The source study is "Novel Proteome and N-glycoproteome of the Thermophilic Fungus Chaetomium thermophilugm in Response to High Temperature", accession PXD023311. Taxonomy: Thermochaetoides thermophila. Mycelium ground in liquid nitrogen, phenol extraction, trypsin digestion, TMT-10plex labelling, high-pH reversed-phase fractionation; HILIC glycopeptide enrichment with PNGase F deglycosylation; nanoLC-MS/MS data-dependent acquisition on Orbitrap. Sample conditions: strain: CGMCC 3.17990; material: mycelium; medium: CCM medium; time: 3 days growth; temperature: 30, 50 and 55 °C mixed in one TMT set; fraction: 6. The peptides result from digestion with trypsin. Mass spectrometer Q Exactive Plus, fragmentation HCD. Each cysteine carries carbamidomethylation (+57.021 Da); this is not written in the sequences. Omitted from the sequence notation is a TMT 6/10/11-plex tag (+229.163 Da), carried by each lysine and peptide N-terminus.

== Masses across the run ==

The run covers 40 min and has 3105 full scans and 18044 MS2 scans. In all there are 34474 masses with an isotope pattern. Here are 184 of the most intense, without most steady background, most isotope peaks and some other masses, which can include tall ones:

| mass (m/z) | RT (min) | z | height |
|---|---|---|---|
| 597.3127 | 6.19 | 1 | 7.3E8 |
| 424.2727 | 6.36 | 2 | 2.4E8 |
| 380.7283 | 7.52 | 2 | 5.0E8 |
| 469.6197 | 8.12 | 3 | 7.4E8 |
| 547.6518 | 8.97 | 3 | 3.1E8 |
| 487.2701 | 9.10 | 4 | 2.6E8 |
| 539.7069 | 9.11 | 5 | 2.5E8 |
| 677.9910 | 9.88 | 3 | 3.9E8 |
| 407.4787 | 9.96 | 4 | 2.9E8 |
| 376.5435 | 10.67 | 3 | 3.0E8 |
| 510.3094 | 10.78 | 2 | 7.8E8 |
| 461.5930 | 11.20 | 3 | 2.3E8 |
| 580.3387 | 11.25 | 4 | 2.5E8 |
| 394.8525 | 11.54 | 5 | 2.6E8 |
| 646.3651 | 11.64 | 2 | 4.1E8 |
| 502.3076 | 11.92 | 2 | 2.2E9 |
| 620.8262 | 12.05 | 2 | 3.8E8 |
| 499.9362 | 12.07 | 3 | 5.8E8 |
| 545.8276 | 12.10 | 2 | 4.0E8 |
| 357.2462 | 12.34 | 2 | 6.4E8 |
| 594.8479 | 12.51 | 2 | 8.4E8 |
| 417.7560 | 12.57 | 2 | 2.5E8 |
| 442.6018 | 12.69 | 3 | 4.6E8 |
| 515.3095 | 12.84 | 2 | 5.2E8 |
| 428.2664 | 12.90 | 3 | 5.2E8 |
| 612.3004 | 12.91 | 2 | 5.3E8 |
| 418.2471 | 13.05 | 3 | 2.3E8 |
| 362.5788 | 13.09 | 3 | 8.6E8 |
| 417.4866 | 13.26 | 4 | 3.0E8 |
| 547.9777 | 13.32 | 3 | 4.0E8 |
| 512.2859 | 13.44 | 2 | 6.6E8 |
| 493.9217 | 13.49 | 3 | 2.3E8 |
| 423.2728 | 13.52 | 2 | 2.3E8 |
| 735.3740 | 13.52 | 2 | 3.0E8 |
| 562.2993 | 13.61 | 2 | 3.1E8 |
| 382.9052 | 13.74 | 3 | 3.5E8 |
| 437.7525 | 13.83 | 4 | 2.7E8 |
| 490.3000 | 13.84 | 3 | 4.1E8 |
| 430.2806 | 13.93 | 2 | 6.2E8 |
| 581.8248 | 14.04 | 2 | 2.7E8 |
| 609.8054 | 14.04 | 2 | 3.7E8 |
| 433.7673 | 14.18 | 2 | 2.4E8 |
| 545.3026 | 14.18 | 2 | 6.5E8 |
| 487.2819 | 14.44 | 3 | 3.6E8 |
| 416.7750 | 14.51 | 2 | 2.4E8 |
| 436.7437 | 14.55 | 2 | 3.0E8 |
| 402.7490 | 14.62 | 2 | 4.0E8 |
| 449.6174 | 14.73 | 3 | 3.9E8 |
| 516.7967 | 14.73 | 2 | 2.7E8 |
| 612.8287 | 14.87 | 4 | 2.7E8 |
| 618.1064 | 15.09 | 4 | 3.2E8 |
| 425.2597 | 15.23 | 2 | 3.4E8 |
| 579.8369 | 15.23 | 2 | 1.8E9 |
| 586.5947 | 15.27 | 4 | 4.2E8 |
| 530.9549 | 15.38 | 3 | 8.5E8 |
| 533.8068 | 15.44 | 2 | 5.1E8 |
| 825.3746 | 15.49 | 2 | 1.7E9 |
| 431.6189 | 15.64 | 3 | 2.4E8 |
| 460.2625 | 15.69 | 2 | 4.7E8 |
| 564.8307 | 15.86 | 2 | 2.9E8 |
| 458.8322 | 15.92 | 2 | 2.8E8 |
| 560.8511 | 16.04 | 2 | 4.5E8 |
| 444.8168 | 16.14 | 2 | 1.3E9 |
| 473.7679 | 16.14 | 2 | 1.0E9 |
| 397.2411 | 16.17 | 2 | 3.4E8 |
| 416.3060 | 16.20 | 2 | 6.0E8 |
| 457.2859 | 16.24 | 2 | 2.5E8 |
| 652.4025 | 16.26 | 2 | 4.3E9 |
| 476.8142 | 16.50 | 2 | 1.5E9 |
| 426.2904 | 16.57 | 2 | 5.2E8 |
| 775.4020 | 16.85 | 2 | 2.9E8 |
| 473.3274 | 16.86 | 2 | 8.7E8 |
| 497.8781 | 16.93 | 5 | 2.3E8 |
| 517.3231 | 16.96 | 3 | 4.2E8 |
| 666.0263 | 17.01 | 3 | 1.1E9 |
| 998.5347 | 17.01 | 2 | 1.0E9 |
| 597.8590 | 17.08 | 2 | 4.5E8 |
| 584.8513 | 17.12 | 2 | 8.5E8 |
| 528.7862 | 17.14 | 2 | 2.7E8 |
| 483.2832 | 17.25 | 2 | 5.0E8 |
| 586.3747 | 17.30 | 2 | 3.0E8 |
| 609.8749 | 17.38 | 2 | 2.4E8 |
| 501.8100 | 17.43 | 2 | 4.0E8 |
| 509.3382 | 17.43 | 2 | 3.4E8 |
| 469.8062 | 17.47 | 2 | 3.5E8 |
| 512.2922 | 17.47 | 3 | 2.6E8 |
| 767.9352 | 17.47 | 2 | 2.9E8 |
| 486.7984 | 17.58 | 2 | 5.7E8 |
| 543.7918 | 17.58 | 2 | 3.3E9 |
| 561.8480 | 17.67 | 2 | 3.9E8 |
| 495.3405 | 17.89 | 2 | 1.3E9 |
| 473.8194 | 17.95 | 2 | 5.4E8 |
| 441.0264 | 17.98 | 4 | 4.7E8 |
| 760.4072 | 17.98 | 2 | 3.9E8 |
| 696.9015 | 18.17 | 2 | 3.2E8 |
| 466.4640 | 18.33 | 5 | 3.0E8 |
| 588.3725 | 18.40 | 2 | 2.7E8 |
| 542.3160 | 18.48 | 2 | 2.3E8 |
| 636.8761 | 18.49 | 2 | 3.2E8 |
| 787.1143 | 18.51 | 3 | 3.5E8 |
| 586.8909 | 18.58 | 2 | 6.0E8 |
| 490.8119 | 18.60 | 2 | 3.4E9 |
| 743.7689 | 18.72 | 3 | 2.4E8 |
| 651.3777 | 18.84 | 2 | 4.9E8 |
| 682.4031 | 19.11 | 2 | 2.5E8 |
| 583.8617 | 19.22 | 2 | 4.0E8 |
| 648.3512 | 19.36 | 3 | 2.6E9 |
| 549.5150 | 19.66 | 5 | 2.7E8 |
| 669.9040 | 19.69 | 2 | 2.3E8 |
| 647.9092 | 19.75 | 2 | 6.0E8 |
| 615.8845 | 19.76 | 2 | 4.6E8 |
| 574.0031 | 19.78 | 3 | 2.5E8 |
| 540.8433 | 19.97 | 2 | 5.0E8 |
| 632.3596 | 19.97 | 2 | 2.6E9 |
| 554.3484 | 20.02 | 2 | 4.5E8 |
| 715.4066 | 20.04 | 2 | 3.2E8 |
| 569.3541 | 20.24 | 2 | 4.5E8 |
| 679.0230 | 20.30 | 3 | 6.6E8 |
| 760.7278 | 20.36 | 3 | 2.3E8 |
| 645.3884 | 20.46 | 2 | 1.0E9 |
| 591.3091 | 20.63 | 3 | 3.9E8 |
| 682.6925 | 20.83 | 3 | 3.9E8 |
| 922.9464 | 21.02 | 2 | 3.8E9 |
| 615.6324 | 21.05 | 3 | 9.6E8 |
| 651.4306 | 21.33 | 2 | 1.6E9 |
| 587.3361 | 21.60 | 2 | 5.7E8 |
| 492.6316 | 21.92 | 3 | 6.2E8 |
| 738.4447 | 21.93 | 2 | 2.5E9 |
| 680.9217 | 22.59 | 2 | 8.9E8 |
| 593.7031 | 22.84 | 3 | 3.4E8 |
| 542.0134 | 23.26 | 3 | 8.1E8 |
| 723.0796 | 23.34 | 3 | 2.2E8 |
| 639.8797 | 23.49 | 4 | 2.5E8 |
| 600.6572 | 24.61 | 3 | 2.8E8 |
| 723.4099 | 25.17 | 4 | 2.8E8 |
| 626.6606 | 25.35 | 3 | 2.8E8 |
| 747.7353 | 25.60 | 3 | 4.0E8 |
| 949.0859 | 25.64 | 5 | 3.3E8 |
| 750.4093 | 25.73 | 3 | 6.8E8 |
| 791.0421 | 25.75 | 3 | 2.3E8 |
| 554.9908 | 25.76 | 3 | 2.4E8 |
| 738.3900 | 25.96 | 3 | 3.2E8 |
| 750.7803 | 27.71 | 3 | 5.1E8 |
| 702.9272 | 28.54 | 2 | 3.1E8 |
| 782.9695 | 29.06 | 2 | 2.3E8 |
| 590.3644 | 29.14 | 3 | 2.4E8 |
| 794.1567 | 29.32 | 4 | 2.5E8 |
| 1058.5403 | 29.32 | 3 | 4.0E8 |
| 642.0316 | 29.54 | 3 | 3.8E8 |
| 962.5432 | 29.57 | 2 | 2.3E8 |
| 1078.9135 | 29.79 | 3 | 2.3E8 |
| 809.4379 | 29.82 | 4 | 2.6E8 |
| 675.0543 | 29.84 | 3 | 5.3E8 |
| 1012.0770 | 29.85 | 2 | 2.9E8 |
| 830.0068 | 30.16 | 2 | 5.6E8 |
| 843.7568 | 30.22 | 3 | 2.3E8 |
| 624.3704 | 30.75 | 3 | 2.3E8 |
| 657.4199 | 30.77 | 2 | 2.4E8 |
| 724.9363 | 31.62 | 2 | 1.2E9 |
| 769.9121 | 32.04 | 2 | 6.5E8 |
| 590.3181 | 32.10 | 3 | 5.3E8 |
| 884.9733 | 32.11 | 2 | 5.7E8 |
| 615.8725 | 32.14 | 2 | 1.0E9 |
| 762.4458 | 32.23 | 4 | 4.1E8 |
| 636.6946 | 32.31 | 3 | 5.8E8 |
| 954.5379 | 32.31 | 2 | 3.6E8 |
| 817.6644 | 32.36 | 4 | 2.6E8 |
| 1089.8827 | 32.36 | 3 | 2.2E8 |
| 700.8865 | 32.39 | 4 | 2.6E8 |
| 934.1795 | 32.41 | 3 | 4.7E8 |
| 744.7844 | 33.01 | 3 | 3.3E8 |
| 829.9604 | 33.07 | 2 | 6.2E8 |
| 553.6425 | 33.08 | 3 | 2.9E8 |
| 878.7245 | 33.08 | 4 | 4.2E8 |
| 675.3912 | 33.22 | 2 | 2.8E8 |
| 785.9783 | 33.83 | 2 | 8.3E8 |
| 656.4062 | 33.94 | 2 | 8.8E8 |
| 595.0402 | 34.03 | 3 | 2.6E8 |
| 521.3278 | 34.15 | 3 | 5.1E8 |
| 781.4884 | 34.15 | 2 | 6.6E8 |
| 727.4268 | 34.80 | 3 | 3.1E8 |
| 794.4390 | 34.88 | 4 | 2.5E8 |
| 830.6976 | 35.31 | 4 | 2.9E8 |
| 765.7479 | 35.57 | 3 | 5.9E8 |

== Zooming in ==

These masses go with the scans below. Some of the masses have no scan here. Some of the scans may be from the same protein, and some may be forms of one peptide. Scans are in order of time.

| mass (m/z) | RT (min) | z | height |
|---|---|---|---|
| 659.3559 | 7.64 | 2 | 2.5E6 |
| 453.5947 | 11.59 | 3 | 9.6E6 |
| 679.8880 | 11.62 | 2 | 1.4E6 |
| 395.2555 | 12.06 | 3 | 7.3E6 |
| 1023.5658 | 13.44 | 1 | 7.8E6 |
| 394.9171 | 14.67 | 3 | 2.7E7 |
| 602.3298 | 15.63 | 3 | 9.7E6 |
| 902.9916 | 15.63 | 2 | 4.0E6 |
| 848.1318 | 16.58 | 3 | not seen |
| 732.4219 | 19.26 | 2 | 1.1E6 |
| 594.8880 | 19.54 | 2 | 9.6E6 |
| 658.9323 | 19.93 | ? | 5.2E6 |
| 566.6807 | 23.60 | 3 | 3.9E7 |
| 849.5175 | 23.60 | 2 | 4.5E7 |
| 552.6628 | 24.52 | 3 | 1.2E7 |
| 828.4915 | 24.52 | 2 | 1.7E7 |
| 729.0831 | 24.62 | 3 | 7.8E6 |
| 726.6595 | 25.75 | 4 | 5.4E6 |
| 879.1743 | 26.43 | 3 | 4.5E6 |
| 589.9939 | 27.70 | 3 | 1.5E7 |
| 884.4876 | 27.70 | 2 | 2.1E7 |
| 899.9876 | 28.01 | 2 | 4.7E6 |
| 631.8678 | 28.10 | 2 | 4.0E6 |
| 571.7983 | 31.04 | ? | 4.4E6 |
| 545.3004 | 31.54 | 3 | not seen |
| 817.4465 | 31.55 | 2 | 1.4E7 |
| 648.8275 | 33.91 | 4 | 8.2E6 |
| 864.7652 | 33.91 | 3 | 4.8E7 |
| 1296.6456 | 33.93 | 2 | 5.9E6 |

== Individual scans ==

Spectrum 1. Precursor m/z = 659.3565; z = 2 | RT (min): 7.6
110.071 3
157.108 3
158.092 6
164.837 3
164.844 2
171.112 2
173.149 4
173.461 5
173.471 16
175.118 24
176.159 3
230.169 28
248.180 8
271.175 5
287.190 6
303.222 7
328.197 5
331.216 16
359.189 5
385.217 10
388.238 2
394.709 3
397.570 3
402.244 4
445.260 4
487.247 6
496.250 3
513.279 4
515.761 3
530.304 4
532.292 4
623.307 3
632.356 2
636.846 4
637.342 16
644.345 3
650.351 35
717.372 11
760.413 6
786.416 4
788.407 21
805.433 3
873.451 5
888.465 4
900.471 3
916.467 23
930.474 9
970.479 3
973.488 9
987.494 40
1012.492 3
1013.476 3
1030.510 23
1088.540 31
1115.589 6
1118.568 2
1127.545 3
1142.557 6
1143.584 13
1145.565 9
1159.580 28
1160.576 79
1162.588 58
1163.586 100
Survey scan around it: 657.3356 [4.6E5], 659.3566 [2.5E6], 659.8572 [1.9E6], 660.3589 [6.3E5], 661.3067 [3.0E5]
Assignment: TGGSQGAQGGLR
Confidence: 0.99
Fragment assignments: 157.108 y1-H2O | 158.092 y1-NH3 | 175.118 y1 | 230.169 cleaved tag | 271.175 y2-NH3 | 303.222 a1 | 328.197 y3-NH3 | 331.216 b1 | 385.217 y4-NH3 | 388.238 b2 | 402.244 y4 | 445.260 b3 | 513.279 y5-NH3 | 530.304 y5 | 532.292 b4 | 650.351 parent-H2O^2+ | 717.372 b6 | 760.413 a7 | 786.416 y8 | 788.407 b7 | 873.451 y9 | 888.465 a8 | 916.467 b8 | 930.474 y10 | 973.488 b9 | 987.494 y11 | 1012.492 b10-H2O | 1013.476 b10-NH3 | 1030.510 b10 | 1143.584 b11

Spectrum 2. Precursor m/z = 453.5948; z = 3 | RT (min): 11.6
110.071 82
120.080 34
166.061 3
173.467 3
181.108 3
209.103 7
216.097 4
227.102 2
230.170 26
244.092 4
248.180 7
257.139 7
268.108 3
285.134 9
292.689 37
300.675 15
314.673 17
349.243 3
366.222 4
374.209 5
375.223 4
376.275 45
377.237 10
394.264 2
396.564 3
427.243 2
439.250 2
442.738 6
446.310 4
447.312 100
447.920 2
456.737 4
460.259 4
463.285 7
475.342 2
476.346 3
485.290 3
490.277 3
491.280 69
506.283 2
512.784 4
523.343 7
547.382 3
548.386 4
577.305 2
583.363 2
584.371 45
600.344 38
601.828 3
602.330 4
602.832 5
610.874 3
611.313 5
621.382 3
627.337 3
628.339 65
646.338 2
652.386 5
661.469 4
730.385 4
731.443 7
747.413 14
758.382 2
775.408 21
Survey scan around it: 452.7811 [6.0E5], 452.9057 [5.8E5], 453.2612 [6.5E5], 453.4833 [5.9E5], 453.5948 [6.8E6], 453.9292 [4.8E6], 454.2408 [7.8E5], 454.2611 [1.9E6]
Assignment: FNHFHAK
Confidence: 0.99
Fragment assignments: 110.071 H immonium | 120.080 F immonium | 181.108 HA-CO internal | 209.103 HA internal | 230.170 cleaved tag | 257.139 HF-CO internal | 285.134 HF internal | 292.689 y3^2+ | 314.673 b3^2+ | 349.243 a1 | 366.222 y4^2+ | 376.275 y1 | 377.237 b1 | 447.312 y2 | 447.920 parent-NH3^3+ | 456.737 b5^2+ | 463.285 a2 | 491.280 b2 | 584.371 y3 | 600.344 a3 | 611.313 b3-NH3 | 628.339 b3 | 731.443 y4 | 747.413 a4 | 758.382 b4-NH3 | 775.408 b4

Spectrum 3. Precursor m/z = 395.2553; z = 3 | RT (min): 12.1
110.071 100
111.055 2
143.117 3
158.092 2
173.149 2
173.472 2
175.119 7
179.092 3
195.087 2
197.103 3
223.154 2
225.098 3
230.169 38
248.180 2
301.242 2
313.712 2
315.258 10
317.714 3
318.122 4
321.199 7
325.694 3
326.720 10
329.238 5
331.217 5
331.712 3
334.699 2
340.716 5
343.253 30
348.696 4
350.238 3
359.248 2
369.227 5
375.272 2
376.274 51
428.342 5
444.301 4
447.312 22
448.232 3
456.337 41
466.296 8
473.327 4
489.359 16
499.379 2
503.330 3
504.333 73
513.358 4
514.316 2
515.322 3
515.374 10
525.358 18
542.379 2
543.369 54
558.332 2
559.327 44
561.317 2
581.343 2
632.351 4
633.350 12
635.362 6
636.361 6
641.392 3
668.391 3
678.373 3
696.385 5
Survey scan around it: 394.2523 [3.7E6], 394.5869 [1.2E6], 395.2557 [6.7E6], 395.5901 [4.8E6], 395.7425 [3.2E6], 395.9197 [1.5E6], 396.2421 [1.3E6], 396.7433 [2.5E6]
Assignment: LLSHGAK
Confidence: 0.99
Fragment assignments: 110.071 H immonium | 195.087 HG internal | 197.103 SH-CO internal | 225.098 SH internal | 230.169 cleaved tag | 315.258 a1 | 321.199 y4^2+ | 331.712 b4-H2O^2+ | 340.716 b4^2+ | 343.253 b1 | 359.248 y1-NH3 | 369.227 b5^2+ | 376.274 y1 | 428.342 a2 | 447.312 y2 | 456.337 b2 | 504.333 y3 | 515.374 a3 | 525.358 b3-H2O | 543.369 b3 | 641.392 y4

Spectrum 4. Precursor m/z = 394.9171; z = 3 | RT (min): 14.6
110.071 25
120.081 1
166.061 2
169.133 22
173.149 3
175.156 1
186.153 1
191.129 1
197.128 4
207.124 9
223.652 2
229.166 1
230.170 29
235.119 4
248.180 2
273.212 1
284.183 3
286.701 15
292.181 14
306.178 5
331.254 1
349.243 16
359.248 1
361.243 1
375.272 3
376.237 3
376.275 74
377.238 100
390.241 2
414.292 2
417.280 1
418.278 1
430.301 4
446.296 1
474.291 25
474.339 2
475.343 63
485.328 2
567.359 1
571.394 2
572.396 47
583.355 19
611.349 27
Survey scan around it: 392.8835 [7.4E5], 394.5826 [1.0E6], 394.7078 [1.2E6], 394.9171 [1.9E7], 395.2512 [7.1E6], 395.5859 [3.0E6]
Assignment: unidentified

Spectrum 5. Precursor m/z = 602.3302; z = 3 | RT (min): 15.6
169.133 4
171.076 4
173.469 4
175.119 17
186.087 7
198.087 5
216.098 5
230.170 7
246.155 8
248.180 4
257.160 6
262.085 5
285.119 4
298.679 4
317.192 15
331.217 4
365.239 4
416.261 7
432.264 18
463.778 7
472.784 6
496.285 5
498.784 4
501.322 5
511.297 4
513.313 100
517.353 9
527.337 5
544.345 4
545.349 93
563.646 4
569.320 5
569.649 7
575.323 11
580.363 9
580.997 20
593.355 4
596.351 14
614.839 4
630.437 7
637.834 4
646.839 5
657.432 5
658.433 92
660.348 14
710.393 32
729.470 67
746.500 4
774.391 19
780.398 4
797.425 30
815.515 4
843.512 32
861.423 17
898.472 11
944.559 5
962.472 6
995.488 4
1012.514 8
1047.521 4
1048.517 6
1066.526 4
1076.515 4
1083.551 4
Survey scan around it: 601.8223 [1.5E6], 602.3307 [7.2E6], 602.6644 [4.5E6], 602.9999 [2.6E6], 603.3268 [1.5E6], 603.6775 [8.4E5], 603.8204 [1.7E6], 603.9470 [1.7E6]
Assignment: TTLIANTSNM(+15.99)PVAAR
Confidence: 0.99
Fragment assignments: 175.119 y1 | 186.087 AN internal | 198.087 NT-H2O internal | 216.098 NT internal | 230.170 cleaved tag | 246.155 y2 | 257.160 y5^2+ | 262.085 NM(+15.99) internal | 317.192 y3 | 331.217 b1 | 416.261 y4 | 432.264 b2 | 496.285 y5-NH3 | 513.313 y5 | 517.353 a3 | 527.337 b3-H2O | 545.349 b3 | 580.997 parent-CH4SO^3+ | 596.351 y6-CH4SO | 630.437 a4 | 658.433 b4 | 660.348 y6 | 710.393 y7-CH4SO | 729.470 b5 | 774.391 y7 | 797.425 y8-CH4SO | 815.515 a6 | 843.512 b6 | 861.423 y8 | 898.472 y9-CH4SO | 944.559 b7 | 962.472 y9 | 1012.514 y10-CH4SO | 1076.515 y10 | 1083.551 y11-CH4SO

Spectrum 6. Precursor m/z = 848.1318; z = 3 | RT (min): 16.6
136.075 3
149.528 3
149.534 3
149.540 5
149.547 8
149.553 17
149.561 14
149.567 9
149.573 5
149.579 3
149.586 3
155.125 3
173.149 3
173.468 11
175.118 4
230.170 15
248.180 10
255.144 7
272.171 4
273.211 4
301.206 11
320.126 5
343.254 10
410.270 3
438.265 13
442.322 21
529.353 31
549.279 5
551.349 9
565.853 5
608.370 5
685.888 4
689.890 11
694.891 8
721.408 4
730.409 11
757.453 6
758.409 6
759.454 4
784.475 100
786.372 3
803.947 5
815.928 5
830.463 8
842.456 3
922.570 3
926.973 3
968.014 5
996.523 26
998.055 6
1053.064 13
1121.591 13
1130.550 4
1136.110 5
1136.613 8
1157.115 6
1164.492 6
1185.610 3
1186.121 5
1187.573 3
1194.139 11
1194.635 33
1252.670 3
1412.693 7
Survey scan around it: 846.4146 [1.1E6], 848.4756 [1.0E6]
Assignment: AHIGPVGIRPQGPQGGLEYNPR
Confidence: 0.90
Fragment assignments: 136.075 Y immonium | 175.118 y1 | 230.170 cleaved tag | 255.144 y2-NH3 | 272.171 y2 | 273.211 a1 | 301.206 b1 | 410.270 a2 | 438.265 b2 | 549.279 y4 | 551.349 b3 | 565.853 b9^2+ | 608.370 b4 | 842.456 parent-NH3^3+ | 968.014 y18^2+ | 996.523 y19^2+ | 1053.064 y20^2+ | 1121.591 y21^2+ | 1130.550 y10 | 1136.110 b20^2+ | 1136.613 b20^2+ isotope | 1187.573 y11 | 1412.693 y13

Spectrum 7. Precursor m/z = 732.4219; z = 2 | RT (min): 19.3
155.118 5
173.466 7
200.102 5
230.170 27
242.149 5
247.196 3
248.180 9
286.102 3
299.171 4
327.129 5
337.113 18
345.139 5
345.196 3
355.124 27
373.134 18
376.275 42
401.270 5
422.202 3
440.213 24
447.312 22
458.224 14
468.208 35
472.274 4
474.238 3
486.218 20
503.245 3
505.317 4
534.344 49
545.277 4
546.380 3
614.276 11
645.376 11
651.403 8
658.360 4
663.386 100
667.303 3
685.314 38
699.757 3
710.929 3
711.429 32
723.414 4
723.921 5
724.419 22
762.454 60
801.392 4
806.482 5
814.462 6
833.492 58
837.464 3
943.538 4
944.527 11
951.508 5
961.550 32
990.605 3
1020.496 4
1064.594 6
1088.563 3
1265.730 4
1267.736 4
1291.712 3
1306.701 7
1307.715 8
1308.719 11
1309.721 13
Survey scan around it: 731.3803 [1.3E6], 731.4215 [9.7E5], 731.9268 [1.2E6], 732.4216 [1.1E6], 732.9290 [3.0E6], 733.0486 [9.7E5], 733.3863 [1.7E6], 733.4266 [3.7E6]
Assignment: DEALSTIEK
Confidence: 0.90
Fragment assignments: 230.170 cleaved tag | 345.196 b1 | 376.275 y1 | 474.238 b2 | 505.317 y2 | 545.277 b3 | 658.360 b4 | 723.414 parent-H2O^2+ | 723.921 parent-H2O^2+ isotope | 806.482 y5 | 990.605 y7 | 1088.563 b8

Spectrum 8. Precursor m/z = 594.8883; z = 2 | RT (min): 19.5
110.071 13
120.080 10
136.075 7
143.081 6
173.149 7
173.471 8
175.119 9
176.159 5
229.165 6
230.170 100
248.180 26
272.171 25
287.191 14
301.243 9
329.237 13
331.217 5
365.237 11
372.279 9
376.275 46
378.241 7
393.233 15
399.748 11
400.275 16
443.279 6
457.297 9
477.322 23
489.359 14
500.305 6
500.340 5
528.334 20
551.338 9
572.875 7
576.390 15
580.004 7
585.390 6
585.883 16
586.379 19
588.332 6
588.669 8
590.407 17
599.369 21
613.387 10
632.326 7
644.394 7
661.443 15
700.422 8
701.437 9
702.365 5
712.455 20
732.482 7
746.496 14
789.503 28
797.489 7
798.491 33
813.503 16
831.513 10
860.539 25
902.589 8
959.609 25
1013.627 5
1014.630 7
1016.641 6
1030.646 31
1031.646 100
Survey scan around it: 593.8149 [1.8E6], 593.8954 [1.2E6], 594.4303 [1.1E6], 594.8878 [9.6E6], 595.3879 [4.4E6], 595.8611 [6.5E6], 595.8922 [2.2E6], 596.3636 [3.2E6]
Assignment: GLGAALTK
Confidence: 0.99
Fragment assignments: 230.170 cleaved tag | 287.191 b1 | 372.279 a2 | 376.275 y1 | 400.275 b2 | 443.279 y7-NH3^2+ | 457.297 b3 | 477.322 y2 | 500.340 a4 | 528.334 b4 | 585.883 parent-H2O^2+ | 586.379 parent-NH3^2+ | 590.407 y3 | 599.369 b5 | 661.443 y4 | 712.455 b6 | 732.482 y5 | 789.503 y6 | 813.503 b7 | 902.589 y7

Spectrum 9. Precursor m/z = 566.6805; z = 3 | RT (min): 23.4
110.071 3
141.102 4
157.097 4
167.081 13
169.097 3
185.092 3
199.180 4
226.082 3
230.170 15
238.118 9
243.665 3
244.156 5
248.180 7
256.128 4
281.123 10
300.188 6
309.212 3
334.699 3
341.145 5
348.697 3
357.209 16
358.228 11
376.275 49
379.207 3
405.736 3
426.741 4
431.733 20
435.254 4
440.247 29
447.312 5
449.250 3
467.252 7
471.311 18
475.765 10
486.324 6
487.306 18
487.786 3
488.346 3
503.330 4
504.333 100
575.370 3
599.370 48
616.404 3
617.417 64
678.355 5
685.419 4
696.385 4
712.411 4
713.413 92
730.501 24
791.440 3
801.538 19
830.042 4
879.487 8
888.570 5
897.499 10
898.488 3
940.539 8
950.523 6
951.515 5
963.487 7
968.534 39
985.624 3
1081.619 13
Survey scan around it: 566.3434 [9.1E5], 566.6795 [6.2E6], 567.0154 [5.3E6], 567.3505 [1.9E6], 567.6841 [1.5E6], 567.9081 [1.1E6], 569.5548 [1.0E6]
Assignment: QLQNPSALLQK
Confidence: 0.99
Fragment assignments: 157.097 PS-CO internal | 167.081 PS-H2O internal | 185.092 PS internal | 230.170 cleaved tag | 238.118 PSA-H2O internal | 244.156 y2-NH3^2+ | 256.128 PSA internal | 309.212 y3^2+ | 358.228 b1 | 376.275 y1 | 471.311 b2 | 486.324 y2-H2O | 487.306 y2-NH3 | 504.333 y2 | 599.370 b3 | 617.417 y3 | 685.419 a4 | 696.385 b4-NH3 | 713.413 b4 | 730.501 y4 | 801.538 y5 | 879.487 b6-H2O | 888.570 y6 | 897.499 b6 | 940.539 a7 | 950.523 b7-H2O | 951.515 b7-NH3 | 968.534 b7 | 985.624 y7 | 1081.619 b8

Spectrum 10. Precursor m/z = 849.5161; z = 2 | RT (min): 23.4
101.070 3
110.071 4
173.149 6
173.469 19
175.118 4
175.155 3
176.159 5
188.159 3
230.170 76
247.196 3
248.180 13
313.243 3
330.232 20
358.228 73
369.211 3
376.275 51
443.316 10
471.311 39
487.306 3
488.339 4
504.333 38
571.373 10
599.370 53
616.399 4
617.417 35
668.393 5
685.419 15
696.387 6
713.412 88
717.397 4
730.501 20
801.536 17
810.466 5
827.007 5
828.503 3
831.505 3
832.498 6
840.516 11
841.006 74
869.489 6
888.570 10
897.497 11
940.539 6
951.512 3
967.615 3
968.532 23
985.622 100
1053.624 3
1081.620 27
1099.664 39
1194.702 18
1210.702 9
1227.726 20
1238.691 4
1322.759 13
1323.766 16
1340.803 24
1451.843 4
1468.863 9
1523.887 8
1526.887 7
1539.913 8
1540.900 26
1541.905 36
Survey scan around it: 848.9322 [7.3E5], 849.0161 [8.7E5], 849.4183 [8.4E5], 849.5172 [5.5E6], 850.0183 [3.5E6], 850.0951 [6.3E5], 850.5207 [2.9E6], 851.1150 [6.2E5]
The same neutral mass as scan 9, at another charge and at about the same time. Shared peaks include scan 9's b8, y1, y2, y3, y4, y5, y6 and y7.
Assignment: QLQNPSALLQK
Confidence: 0.99
Fragment assignments: 101.070 Q immonium | 230.170 cleaved tag | 330.232 a1 | 358.228 b1 | 369.211 PSAL internal | 376.275 y1 | 443.316 a2 | 471.311 b2 | 487.306 y2-NH3 | 504.333 y2 | 571.373 a3 | 599.370 b3 | 617.417 y3 | 685.419 a4 | 696.387 b4-NH3 | 713.412 b4 | 730.501 y4 | 801.536 y5 | 810.466 b5 | 840.516 parent-H2O^2+ | 841.006 parent-NH3^2+ | 888.570 y6 | 897.497 b6 | 940.539 a7 | 951.512 b7-NH3 | 967.615 y7-H2O | 968.532 b7 | 985.622 y7 | 1053.624 a8 | 1081.620 b8 | 1099.664 y8 | 1194.702 b9 | 1210.702 y9-NH3 | 1227.726 y9 | 1322.759 b10 | 1323.766 b10 isotope | 1340.803 y10

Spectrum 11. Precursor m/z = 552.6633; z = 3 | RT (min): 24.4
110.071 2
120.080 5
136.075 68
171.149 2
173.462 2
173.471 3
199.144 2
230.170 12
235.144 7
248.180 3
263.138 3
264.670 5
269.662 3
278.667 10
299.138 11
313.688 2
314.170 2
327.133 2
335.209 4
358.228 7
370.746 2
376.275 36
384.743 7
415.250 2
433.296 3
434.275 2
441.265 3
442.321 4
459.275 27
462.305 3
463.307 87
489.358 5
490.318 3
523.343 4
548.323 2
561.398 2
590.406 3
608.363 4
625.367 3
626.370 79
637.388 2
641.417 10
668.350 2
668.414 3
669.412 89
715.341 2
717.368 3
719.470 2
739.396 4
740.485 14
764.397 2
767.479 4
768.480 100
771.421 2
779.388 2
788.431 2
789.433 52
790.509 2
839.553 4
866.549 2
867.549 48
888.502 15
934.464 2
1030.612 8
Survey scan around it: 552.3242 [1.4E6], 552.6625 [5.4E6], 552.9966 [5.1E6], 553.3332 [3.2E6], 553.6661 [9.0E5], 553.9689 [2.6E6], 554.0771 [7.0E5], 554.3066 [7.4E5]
Assignment: QTPLVVYYSK
Confidence: 0.99
Fragment assignments: 136.075 Y immonium | 171.149 VV-CO internal | 199.144 VV internal | 230.170 cleaved tag | 235.144 VY-CO internal | 263.138 VY internal | 299.138 YY-CO internal | 313.688 y3^2+ | 327.133 YY internal | 358.228 b1 | 376.275 y1 | 441.265 b2-H2O | 459.275 b2 | 463.307 y2 | 608.363 y3-H2O | 626.370 y3 | 641.417 a4 | 669.412 b4 | 740.485 a5 | 768.480 b5 | 771.421 y4-H2O | 789.433 y4 | 839.553 a6 | 867.549 b6 | 888.502 y5 | 1030.612 b7

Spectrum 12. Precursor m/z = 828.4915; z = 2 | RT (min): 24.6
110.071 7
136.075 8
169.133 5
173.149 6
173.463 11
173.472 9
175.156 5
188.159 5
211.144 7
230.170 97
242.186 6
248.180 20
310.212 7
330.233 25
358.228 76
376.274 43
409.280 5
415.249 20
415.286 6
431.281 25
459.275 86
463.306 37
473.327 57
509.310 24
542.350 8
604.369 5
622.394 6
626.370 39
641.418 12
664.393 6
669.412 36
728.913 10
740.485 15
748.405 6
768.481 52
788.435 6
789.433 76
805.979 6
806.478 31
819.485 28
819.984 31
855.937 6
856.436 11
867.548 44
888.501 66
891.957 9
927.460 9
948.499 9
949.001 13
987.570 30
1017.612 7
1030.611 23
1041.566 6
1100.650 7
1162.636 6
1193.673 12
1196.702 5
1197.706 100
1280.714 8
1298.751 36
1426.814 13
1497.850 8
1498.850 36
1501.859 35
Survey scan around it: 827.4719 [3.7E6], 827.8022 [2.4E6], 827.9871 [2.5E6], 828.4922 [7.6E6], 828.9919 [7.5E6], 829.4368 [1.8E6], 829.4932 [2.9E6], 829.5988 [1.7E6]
Same neutral mass as scan 11, in a different charge state and at about the same time. Shared peaks include scan 11's b5, b6, b7, y1, y2, y3, y4 and y5.
Assignment: QTPLVVYYSK
Confidence: 0.99
Fragment assignments: 136.075 Y immonium | 211.144 PL internal | 230.170 cleaved tag | 310.212 PLV internal | 330.233 a1 | 358.228 b1 | 376.274 y1 | 409.280 PLVV internal | 431.281 a2 | 459.275 b2 | 463.306 y2 | 626.370 y3 | 641.418 a4 | 669.412 b4 | 740.485 a5 | 768.481 b5 | 789.433 y4 | 819.485 parent-H2O^2+ | 819.984 parent-NH3^2+ | 867.548 b6 | 888.501 y5 | 987.570 y6 | 1030.611 b7 | 1100.650 y7 | 1193.673 b8 | 1197.706 y8 | 1280.714 b9 | 1298.751 y9

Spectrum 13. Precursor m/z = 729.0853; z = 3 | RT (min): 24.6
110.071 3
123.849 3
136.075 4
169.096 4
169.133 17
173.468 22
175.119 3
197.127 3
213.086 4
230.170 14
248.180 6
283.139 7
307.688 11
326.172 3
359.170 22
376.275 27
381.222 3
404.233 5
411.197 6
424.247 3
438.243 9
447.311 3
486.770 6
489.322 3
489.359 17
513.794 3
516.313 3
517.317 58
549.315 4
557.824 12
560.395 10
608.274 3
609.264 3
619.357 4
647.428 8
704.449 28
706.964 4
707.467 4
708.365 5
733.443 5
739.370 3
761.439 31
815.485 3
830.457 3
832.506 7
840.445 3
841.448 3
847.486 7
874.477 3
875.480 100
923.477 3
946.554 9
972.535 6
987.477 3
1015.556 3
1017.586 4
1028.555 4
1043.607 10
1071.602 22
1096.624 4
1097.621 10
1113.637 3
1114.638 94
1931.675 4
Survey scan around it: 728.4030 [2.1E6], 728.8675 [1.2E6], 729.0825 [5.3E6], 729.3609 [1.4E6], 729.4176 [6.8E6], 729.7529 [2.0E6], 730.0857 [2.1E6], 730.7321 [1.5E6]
Assignment: SSLPFNPVPANQGSAIK
Confidence: 0.99
Fragment assignments: 169.096 PA internal | 169.133 PV-CO internal | 197.127 PV internal | 230.170 cleaved tag | 283.139 PAN internal | 359.170 PFN internal | 376.275 y1 | 404.233 b2 | 411.197 PANQ internal | 489.322 a3 | 489.359 y2 | 517.317 b3 | 549.315 y9-NH3^2+ | 557.824 y9^2+ | 560.395 y3 | 647.428 y4 | 704.449 y5 | 733.443 a5 | 761.439 b5 | 815.485 y6-NH3 | 832.506 y6 | 847.486 a6 | 875.480 b6 | 946.554 y7 | 972.535 b7 | 1017.586 y8 | 1043.607 a8 | 1071.602 b8 | 1096.624 y9-H2O | 1097.621 y9-NH3 | 1114.638 y9

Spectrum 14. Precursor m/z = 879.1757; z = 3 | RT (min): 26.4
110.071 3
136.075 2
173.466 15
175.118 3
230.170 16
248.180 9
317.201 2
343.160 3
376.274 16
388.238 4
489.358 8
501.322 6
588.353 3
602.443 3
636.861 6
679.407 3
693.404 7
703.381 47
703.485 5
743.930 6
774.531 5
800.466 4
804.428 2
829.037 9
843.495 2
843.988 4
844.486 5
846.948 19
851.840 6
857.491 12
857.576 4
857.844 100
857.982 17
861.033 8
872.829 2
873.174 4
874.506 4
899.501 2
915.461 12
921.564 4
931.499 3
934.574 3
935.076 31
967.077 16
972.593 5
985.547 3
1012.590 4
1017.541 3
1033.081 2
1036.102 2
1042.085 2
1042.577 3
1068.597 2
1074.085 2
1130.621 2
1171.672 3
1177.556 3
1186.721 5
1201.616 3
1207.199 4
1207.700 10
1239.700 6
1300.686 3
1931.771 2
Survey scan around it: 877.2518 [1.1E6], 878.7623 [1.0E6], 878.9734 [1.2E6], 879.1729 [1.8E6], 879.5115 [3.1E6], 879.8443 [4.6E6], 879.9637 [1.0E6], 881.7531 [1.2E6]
Assignment: SALSDPDKITLDM(+15.99)ATLIK
Confidence: 0.99
Fragment assignments: 230.170 cleaved tag | 317.201 b1 | 376.274 y1 | 388.238 b2 | 489.358 y2 | 501.322 b3 | 588.353 b4 | 602.443 y3 | 636.861 b8^2+ | 693.404 b9^2+ | 703.381 b5 | 703.485 y4 | 743.930 b10^2+ | 774.531 y5 | 800.466 b11^2+ | 829.037 y11-CH4SO^2+ | 857.844 parent-CH4SO^3+ | 857.982 b12^2+ | 861.033 y11^2+ | 873.174 parent-H2O^3+ | 915.461 b7 | 921.564 y6 | 931.499 b13^2+ | 935.076 y13-CH4SO^2+ | 967.077 y13^2+ | 972.593 y7-CH4SO | 1017.541 b15^2+ | 1074.085 b16^2+ | 1130.621 b17^2+ | 1186.721 y9-CH4SO

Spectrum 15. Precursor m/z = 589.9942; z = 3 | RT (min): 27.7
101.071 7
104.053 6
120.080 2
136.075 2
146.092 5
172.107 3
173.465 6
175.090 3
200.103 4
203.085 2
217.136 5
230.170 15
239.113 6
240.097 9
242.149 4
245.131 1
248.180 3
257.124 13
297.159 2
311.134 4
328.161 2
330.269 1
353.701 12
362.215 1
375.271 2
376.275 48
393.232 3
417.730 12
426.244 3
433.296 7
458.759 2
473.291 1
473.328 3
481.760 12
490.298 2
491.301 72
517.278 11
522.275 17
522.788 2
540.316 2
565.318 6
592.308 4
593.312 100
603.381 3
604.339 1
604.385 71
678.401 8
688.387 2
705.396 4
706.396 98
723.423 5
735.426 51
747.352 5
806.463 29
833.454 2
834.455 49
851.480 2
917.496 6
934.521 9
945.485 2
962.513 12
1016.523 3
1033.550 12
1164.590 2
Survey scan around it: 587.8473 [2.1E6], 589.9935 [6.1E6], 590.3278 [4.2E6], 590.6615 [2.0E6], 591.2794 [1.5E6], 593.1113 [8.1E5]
Assignment: YEAIQQAMLDK
Confidence: 0.99
Fragment assignments: 101.071 Q immonium | 104.053 M immonium | 136.075 Y immonium | 172.107 QA-CO internal | 175.090 AM-CO internal | 200.103 QA internal | 203.085 AM internal | 217.136 ML-CO internal | 230.170 cleaved tag | 242.149 IQ internal | 245.131 ML internal | 257.124 QQ internal | 328.161 QQA internal | 376.275 y1 | 393.232 b1 | 458.759 y6-H2O^2+ | 473.291 y2-H2O | 491.301 y2 | 522.275 b2 | 522.788 y7-H2O^2+ | 565.318 a3 | 593.312 b3 | 604.385 y3 | 678.401 a4 | 706.396 b4 | 735.426 y4 | 806.463 y5 | 834.455 b5 | 917.496 y6-NH3 | 934.521 y6 | 945.485 b6-NH3 | 962.513 b6 | 1016.523 b7-NH3 | 1033.550 b7 | 1164.590 b8

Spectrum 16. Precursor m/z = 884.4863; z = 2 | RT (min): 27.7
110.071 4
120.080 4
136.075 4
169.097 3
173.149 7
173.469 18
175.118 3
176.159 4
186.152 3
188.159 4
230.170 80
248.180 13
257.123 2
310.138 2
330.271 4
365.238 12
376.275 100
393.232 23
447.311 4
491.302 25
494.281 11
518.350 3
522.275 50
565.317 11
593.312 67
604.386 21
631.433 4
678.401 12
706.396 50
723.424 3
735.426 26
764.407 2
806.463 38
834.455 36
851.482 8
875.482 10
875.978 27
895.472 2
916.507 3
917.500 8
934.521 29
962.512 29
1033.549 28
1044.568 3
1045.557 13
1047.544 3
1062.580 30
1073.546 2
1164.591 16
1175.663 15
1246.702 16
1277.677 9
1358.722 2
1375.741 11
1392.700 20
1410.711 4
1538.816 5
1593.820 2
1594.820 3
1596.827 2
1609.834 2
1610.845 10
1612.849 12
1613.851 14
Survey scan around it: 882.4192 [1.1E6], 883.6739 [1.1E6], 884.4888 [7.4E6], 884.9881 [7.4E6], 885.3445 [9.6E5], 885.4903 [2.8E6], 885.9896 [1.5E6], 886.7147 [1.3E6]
The same neutral mass as scan 15, in a different charge state and at about the same time. Recurring here: scan 15's b7, b8, y1, y2, y3, y4, y5 and y6.
Assignment: YEAIQQAMLDK
Confidence: 0.99
Fragment assignments: 136.075 Y immonium | 230.170 cleaved tag | 257.123 QQ internal | 365.238 a1 | 376.275 y1 | 393.232 b1 | 491.302 y2 | 494.281 a2 | 522.275 b2 | 565.317 a3 | 593.312 b3 | 604.386 y3 | 678.401 a4 | 706.396 b4 | 735.426 y4 | 806.463 y5 | 834.455 b5 | 875.482 parent-H2O^2+ | 875.978 parent-NH3^2+ | 916.507 y6-H2O | 917.500 y6-NH3 | 934.521 y6 | 962.512 b6 | 1033.549 b7 | 1044.568 y7-H2O | 1045.557 y7-NH3 | 1062.580 y7 | 1164.591 b8 | 1175.663 y8 | 1246.702 y9 | 1277.677 b9 | 1358.722 y10-NH3 | 1375.741 y10 | 1392.700 b10

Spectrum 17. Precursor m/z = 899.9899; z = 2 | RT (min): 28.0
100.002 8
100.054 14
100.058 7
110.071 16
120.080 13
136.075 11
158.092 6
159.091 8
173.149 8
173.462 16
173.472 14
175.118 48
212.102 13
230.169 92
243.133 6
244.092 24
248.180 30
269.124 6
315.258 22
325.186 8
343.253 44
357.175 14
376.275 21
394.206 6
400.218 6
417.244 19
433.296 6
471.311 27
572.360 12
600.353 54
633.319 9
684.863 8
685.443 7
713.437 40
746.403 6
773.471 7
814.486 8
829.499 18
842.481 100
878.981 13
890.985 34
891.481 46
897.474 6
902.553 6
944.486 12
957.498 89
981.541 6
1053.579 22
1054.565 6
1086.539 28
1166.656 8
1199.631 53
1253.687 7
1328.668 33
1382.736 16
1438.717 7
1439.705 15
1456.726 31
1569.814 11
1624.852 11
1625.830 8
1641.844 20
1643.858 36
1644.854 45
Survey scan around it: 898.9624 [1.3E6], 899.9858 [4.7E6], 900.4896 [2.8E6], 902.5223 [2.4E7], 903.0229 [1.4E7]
Assignment: LQEIEPNLSELER
Confidence: 0.99
Fragment assignments: 158.092 y1-NH3 | 175.118 y1 | 212.102 PN internal | 230.169 cleaved tag | 243.133 EI internal | 315.258 a1 | 325.186 PNL internal | 343.253 b1 | 400.218 y3-NH3 | 417.244 y3 | 471.311 b2 | 572.360 a3 | 600.353 b3 | 633.319 y5 | 685.443 a4 | 713.437 b4 | 746.403 y6 | 814.486 a5 | 842.481 b5 | 890.985 parent-H2O^2+ | 891.481 parent-NH3^2+ | 957.498 y8 | 1053.579 b7 | 1086.539 y9 | 1166.656 b8 | 1199.631 y10 | 1253.687 b9 | 1328.668 y11 | 1382.736 b10 | 1438.717 y12-H2O | 1439.705 y12-NH3 | 1456.726 y12 | 1624.852 b12

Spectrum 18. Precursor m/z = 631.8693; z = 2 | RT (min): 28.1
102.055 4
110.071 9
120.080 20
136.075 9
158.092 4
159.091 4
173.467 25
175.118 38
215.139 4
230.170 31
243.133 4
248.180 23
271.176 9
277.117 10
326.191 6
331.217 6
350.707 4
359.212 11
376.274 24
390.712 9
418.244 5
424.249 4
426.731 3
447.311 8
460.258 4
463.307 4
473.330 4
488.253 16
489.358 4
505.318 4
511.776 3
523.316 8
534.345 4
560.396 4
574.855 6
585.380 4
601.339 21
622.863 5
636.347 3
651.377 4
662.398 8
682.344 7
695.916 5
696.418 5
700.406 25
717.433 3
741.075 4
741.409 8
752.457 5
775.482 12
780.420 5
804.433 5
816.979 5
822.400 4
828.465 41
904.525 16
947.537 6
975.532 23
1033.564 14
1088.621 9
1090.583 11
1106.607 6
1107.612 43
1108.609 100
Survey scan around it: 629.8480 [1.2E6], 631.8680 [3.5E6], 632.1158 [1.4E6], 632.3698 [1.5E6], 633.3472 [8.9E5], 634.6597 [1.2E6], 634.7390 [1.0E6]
Assignment: EEIVQFLR
Confidence: 0.99
Fragment assignments: 102.055 E immonium | 120.080 F immonium | 158.092 y1-NH3 | 175.118 y1 | 230.170 cleaved tag | 271.176 y2-NH3 | 331.217 a1 | 359.212 b1 | 418.244 y3-NH3 | 460.258 a2 | 488.253 b2 | 601.339 b3 | 622.863 parent-H2O^2+ | 662.398 y5 | 700.406 b4 | 775.482 y6 | 828.465 b5 | 904.525 y7 | 947.537 a6 | 975.532 b6 | 1088.621 b7

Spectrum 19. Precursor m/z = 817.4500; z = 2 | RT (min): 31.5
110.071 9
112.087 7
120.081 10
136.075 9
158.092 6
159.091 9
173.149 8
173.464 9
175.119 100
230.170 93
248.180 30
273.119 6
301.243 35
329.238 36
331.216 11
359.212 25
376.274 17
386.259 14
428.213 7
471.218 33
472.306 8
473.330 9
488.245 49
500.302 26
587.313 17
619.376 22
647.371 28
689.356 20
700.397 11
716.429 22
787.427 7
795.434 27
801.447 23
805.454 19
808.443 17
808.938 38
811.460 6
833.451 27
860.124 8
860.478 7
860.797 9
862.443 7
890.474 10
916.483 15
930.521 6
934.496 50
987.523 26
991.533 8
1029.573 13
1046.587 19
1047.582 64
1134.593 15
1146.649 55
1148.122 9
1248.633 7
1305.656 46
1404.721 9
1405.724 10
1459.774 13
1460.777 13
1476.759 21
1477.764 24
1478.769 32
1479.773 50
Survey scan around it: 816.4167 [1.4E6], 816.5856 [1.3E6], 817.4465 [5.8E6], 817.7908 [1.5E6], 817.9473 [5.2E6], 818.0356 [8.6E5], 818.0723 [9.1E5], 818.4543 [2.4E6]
Assignment: VGNFWTIVPTDR
Confidence: 0.99
Fragment assignments: 112.087 R-NH3 immonium | 120.081 F immonium | 158.092 y1-NH3 | 159.091 W immonium | 175.119 y1 | 230.170 cleaved tag | 273.119 y2-NH3 | 301.243 a1 | 329.238 b1 | 386.259 b2 | 471.218 y4-NH3 | 472.306 a3 | 488.245 y4 | 500.302 b3 | 587.313 y5 | 619.376 a4 | 647.371 b4 | 700.397 y6 | 801.447 y7 | 805.454 a5 | 808.443 parent-H2O^2+ | 808.938 parent-NH3^2+ | 833.451 b5 | 916.483 b6-H2O | 934.496 b6 | 987.523 y8 | 1029.573 b7-H2O | 1047.582 b7 | 1134.593 y9 | 1146.649 b8 | 1248.633 y10 | 1305.656 y11 | 1459.774 b11 | 1460.777 b11 isotope

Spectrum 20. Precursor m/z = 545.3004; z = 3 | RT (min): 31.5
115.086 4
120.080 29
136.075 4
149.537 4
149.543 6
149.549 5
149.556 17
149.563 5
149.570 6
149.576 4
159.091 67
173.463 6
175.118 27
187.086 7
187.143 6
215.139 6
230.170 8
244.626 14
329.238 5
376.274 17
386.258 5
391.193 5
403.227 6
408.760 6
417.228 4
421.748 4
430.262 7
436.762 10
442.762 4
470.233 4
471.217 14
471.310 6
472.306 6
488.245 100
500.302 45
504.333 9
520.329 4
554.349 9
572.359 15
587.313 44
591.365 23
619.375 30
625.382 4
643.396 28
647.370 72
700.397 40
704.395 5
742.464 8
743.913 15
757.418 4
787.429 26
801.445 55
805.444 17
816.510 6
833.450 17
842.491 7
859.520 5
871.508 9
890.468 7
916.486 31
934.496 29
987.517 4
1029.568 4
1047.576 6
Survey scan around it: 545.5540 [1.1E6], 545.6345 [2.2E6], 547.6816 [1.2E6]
Same neutral mass as scan 19, in a different charge state and at about the same time. The peaks in common include that scan's b6, b7, y1, y4, y5, y6, y7 and y8.
Assignment: VGNFWTIVPTDR
Confidence: 0.99
Fragment assignments: 120.080 F immonium | 159.091 W immonium | 175.118 y1 | 187.143 TI-CO internal | 215.139 TI internal | 230.170 cleaved tag | 244.626 y4^2+ | 329.238 b1 | 386.258 b2 | 391.193 y3 | 470.233 y4-H2O | 471.217 y4-NH3 | 472.306 a3 | 488.245 y4 | 500.302 b3 | 587.313 y5 | 619.375 a4 | 647.370 b4 | 700.397 y6 | 801.445 y7 | 833.450 b5 | 916.486 b6-H2O | 934.496 b6 | 987.517 y8 | 1029.568 b7-H2O | 1047.576 b7

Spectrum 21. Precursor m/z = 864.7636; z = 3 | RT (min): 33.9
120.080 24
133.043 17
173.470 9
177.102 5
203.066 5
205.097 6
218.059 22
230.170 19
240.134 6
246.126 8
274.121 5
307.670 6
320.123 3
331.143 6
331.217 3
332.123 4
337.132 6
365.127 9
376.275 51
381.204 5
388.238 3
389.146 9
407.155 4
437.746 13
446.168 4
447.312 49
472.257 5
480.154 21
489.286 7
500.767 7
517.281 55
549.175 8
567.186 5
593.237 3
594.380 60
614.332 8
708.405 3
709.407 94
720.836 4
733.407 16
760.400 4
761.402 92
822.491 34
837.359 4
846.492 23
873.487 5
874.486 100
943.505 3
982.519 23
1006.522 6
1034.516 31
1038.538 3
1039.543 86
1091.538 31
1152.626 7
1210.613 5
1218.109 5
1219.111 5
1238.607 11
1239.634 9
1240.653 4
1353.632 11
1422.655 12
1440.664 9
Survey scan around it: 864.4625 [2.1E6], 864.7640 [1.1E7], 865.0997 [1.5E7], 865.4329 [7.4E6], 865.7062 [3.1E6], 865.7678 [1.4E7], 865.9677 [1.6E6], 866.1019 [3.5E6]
Assignment: TGEPFICGFDSIGCIDFAK
Confidence: 0.99
Fragment assignments: 120.080 F immonium | 133.043 C(cam) immonium | 177.102 GF-CO internal | 203.066 DS internal | 205.097 GF internal | 218.059 CG internal | 230.170 cleaved tag | 246.126 IC-CO internal | 274.121 IC internal | 320.123 GFD internal | 331.143 ICG internal | 331.217 b1 | 365.127 CGF internal | 376.275 y1 | 388.238 b2 | 389.146 CID internal | 407.155 GFDS internal | 446.168 GCID internal | 447.312 y2 | 480.154 CGFD internal | 489.286 a3 | 517.281 b3 | 594.380 y3 | 614.332 b4 | 709.407 y4 | 733.407 a5 | 761.402 b5 | 822.491 y5 | 846.492 a6 | 874.486 b6 | 982.519 y6 | 1006.522 a7 | 1034.516 b7 | 1039.543 y7 | 1091.538 b8 | 1152.626 y8 | 1210.613 a9 | 1238.607 b9 | 1353.632 b10 | 1422.655 b11-H2O | 1440.664 b11

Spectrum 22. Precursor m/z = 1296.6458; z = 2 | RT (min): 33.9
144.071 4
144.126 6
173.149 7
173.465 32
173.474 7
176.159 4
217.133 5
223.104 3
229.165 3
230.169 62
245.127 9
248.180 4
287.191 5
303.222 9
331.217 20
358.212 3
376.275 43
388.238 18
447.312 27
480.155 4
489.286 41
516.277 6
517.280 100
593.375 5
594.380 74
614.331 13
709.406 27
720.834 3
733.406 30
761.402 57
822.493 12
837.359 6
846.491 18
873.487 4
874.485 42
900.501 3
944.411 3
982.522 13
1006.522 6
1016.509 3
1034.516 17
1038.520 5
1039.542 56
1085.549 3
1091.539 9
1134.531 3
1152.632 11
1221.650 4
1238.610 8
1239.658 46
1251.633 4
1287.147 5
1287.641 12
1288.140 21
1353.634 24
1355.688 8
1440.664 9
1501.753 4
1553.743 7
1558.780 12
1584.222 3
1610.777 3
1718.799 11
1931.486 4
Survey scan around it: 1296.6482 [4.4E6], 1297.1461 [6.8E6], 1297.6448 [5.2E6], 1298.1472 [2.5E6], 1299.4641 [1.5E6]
The same neutral mass as scan 21, in a different charge state and at about the same time. Recurring here: scan 21's y1, y2, y3, y4, y5, y6, y7 and y8.
Assignment: TGEPFICGFDSIGCIDFAK
Confidence: 0.99
Fragment assignments: 217.133 PF-CO internal | 230.169 cleaved tag | 245.127 PF internal | 303.222 a1 | 331.217 b1 | 358.212 PFI internal | 376.275 y1 | 388.238 b2 | 447.312 y2 | 480.155 CGFD internal | 489.286 a3 | 517.280 b3 | 594.380 y3 | 614.331 b4 | 709.406 y4 | 733.406 a5 | 761.402 b5 | 822.493 y5 | 846.491 a6 | 874.485 b6 | 982.522 y6 | 1006.522 a7 | 1016.509 b7-H2O | 1034.516 b7 | 1039.542 y7 | 1091.539 b8 | 1152.632 y8 | 1221.650 y9-H2O | 1238.610 b9 | 1239.658 y9 | 1287.641 parent-H2O^2+ | 1288.140 parent-NH3^2+ | 1353.634 b10 | 1440.664 b11 | 1501.753 y11 | 1553.743 b12 | 1558.780 y12 | 1610.777 b13 | 1718.799 y13

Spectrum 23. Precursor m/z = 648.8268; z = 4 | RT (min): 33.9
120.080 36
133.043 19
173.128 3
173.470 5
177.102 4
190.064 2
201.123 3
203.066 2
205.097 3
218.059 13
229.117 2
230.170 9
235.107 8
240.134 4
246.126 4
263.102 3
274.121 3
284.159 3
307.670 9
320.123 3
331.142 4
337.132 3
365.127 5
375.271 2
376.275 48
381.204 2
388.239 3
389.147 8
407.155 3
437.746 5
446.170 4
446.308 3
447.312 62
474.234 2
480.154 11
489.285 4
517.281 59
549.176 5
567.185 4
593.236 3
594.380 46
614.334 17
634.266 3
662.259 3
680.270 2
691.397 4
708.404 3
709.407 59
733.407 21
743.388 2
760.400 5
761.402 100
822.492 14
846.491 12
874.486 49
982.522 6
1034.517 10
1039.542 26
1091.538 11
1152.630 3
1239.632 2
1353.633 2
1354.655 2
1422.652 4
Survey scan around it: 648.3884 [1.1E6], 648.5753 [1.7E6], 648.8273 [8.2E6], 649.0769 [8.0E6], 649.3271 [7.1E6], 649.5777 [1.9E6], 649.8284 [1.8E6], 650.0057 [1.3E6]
The same neutral mass as scan 22, at another charge and at about the same time. Shared peaks include scan 22's y1, y2, y3, y4, y5, y6, y7 and y8.
Assignment: TGEPFICGFDSIGCIDFAK
Confidence: 0.99
Fragment assignments: 120.080 F immonium | 133.043 C(cam) immonium | 173.128 SI-CO internal | 177.102 GF-CO internal | 190.064 CG-CO internal | 201.123 SI internal | 203.066 DS internal | 205.097 GF internal | 218.059 CG internal | 229.117 ID internal | 230.170 cleaved tag | 235.107 FD-CO internal | 246.126 IC-CO internal | 263.102 FD internal | 274.121 IC internal | 320.123 GFD internal | 331.142 ICG internal | 365.127 CGF internal | 376.275 y1 | 388.239 b2 | 389.147 CID internal | 407.155 GFDS internal | 446.170 GCID internal | 447.312 y2 | 480.154 CGFD internal | 489.285 a3 | 517.281 b3 | 594.380 y3 | 614.334 b4 | 691.397 y4-H2O | 709.407 y4 | 733.407 a5 | 743.388 b5-H2O | 761.402 b5 | 822.492 y5 | 846.491 a6 | 874.486 b6 | 982.522 y6 | 1034.517 b7 | 1039.542 y7 | 1091.538 b8 | 1152.630 y8 | 1353.633 b10 | 1422.652 b11-H2O

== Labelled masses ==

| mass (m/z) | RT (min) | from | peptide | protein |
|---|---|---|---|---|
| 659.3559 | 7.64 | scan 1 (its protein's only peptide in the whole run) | TGGSQGAQGGLR | C2H2-type domain-containing protein (G0S3H7) (rests on one peptide) |
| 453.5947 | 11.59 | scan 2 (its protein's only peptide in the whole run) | FNHFHAK | Gamma subunit-like protein (G0S9B3) (rests on one peptide) |
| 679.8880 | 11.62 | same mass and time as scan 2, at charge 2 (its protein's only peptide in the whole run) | FNHFHAK | Gamma subunit-like protein (G0S9B3) (rests on one peptide) |
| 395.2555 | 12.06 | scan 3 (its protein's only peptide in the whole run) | LLSHGAK | Putative chromatin structure-remodeling complex protein (G0S909) (rests on one peptide) |
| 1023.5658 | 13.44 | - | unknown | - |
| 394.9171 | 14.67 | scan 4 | unknown | - |
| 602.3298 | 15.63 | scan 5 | TTLIANTSNM(+15.99)PVAAR | V-type proton ATPase catalytic subunit A (G0S792) |
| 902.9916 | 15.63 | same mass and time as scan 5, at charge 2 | TTLIANTSNM(+15.99)PVAAR | V-type proton ATPase catalytic subunit A (G0S792) |
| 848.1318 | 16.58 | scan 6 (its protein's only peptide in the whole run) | AHIGPVGIRPQGPQGGLEYNPR | Tyrosinase copper-binding domain-containing protein (G0S9S6) (rests on one peptide) |
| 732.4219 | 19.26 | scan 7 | DEALSTIEK | Chromo domain-containing protein (G0S7J6) |
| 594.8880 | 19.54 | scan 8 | GLGAALTK | ATP synthase-like protein (G0SCT4) |
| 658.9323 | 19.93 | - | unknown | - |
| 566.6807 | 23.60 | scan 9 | QLQNPSALLQK | ATP synthase-like protein (G0SCT4) |
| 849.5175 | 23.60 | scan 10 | QLQNPSALLQK | ATP synthase-like protein (G0SCT4) |
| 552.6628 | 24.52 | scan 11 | QTPLVVYYSK | ATP synthase-like protein (G0SCT4) |
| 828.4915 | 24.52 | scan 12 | QTPLVVYYSK | ATP synthase-like protein (G0SCT4) |
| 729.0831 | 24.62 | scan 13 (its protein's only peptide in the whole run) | SSLPFNPVPANQGSAIK | Ureidoglycolate hydrolase-like protein (G0S9L7) (rests on one peptide) |
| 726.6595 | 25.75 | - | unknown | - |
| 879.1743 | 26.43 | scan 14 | SALSDPDKITLDM(+15.99)ATLIK | V-type proton ATPase catalytic subunit A (G0S792) |
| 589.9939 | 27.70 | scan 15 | YEAIQQAMLDK | V-type proton ATPase catalytic subunit A (G0S792) |
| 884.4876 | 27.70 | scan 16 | YEAIQQAMLDK | V-type proton ATPase catalytic subunit A (G0S792) |
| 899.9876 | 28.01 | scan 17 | LQEIEPNLSELER | Chromo domain-containing protein (G0S7J6) |
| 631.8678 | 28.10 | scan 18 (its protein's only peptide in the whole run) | EEIVQFLR | DUF1348-domain-containing protein (G0S1P6) (rests on one peptide) |
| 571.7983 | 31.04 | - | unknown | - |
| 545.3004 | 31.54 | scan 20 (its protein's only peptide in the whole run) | VGNFWTIVPTDR | Uncharacterized protein (G0SGJ6) (rests on one peptide) |
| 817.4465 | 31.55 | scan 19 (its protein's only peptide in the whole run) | VGNFWTIVPTDR | Uncharacterized protein (G0SGJ6) (rests on one peptide) |
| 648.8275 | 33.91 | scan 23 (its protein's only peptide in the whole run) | TGEPFICGFDSIGCIDFAK | Proteasome subunit beta (G0SBN3) (rests on one peptide) |
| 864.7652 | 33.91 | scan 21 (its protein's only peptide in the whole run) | TGEPFICGFDSIGCIDFAK | Proteasome subunit beta (G0SBN3) (rests on one peptide) |
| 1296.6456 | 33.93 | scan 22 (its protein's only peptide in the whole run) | TGEPFICGFDSIGCIDFAK | Proteasome subunit beta (G0SBN3) (rests on one peptide) |

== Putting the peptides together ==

- Scans 5, 14, 15 and 16: 3 peptides of V-type proton ATPase catalytic subunit A (CTHT_0027860, G0S792, Chaetomium thermophilum). These scans cover residues 507-521, 697-714 and 792-802 of its 809 residues.
- Scans 7 and 17: 2 peptides of Chromo domain-containing protein (CTHT_0028380, G0S7J6, Chaetomium thermophilum). These scans cover residues 859-871 and 1125-1133 of its 1322 residues.
- Scans 8, 9, 10, 11 and 12: 3 peptides of ATP synthase-like protein (CTHT_0058350, G0SCT4, Chaetomium thermophilum). These scans cover residues 76-83, 98-107 and 140-150 of its 202 residues.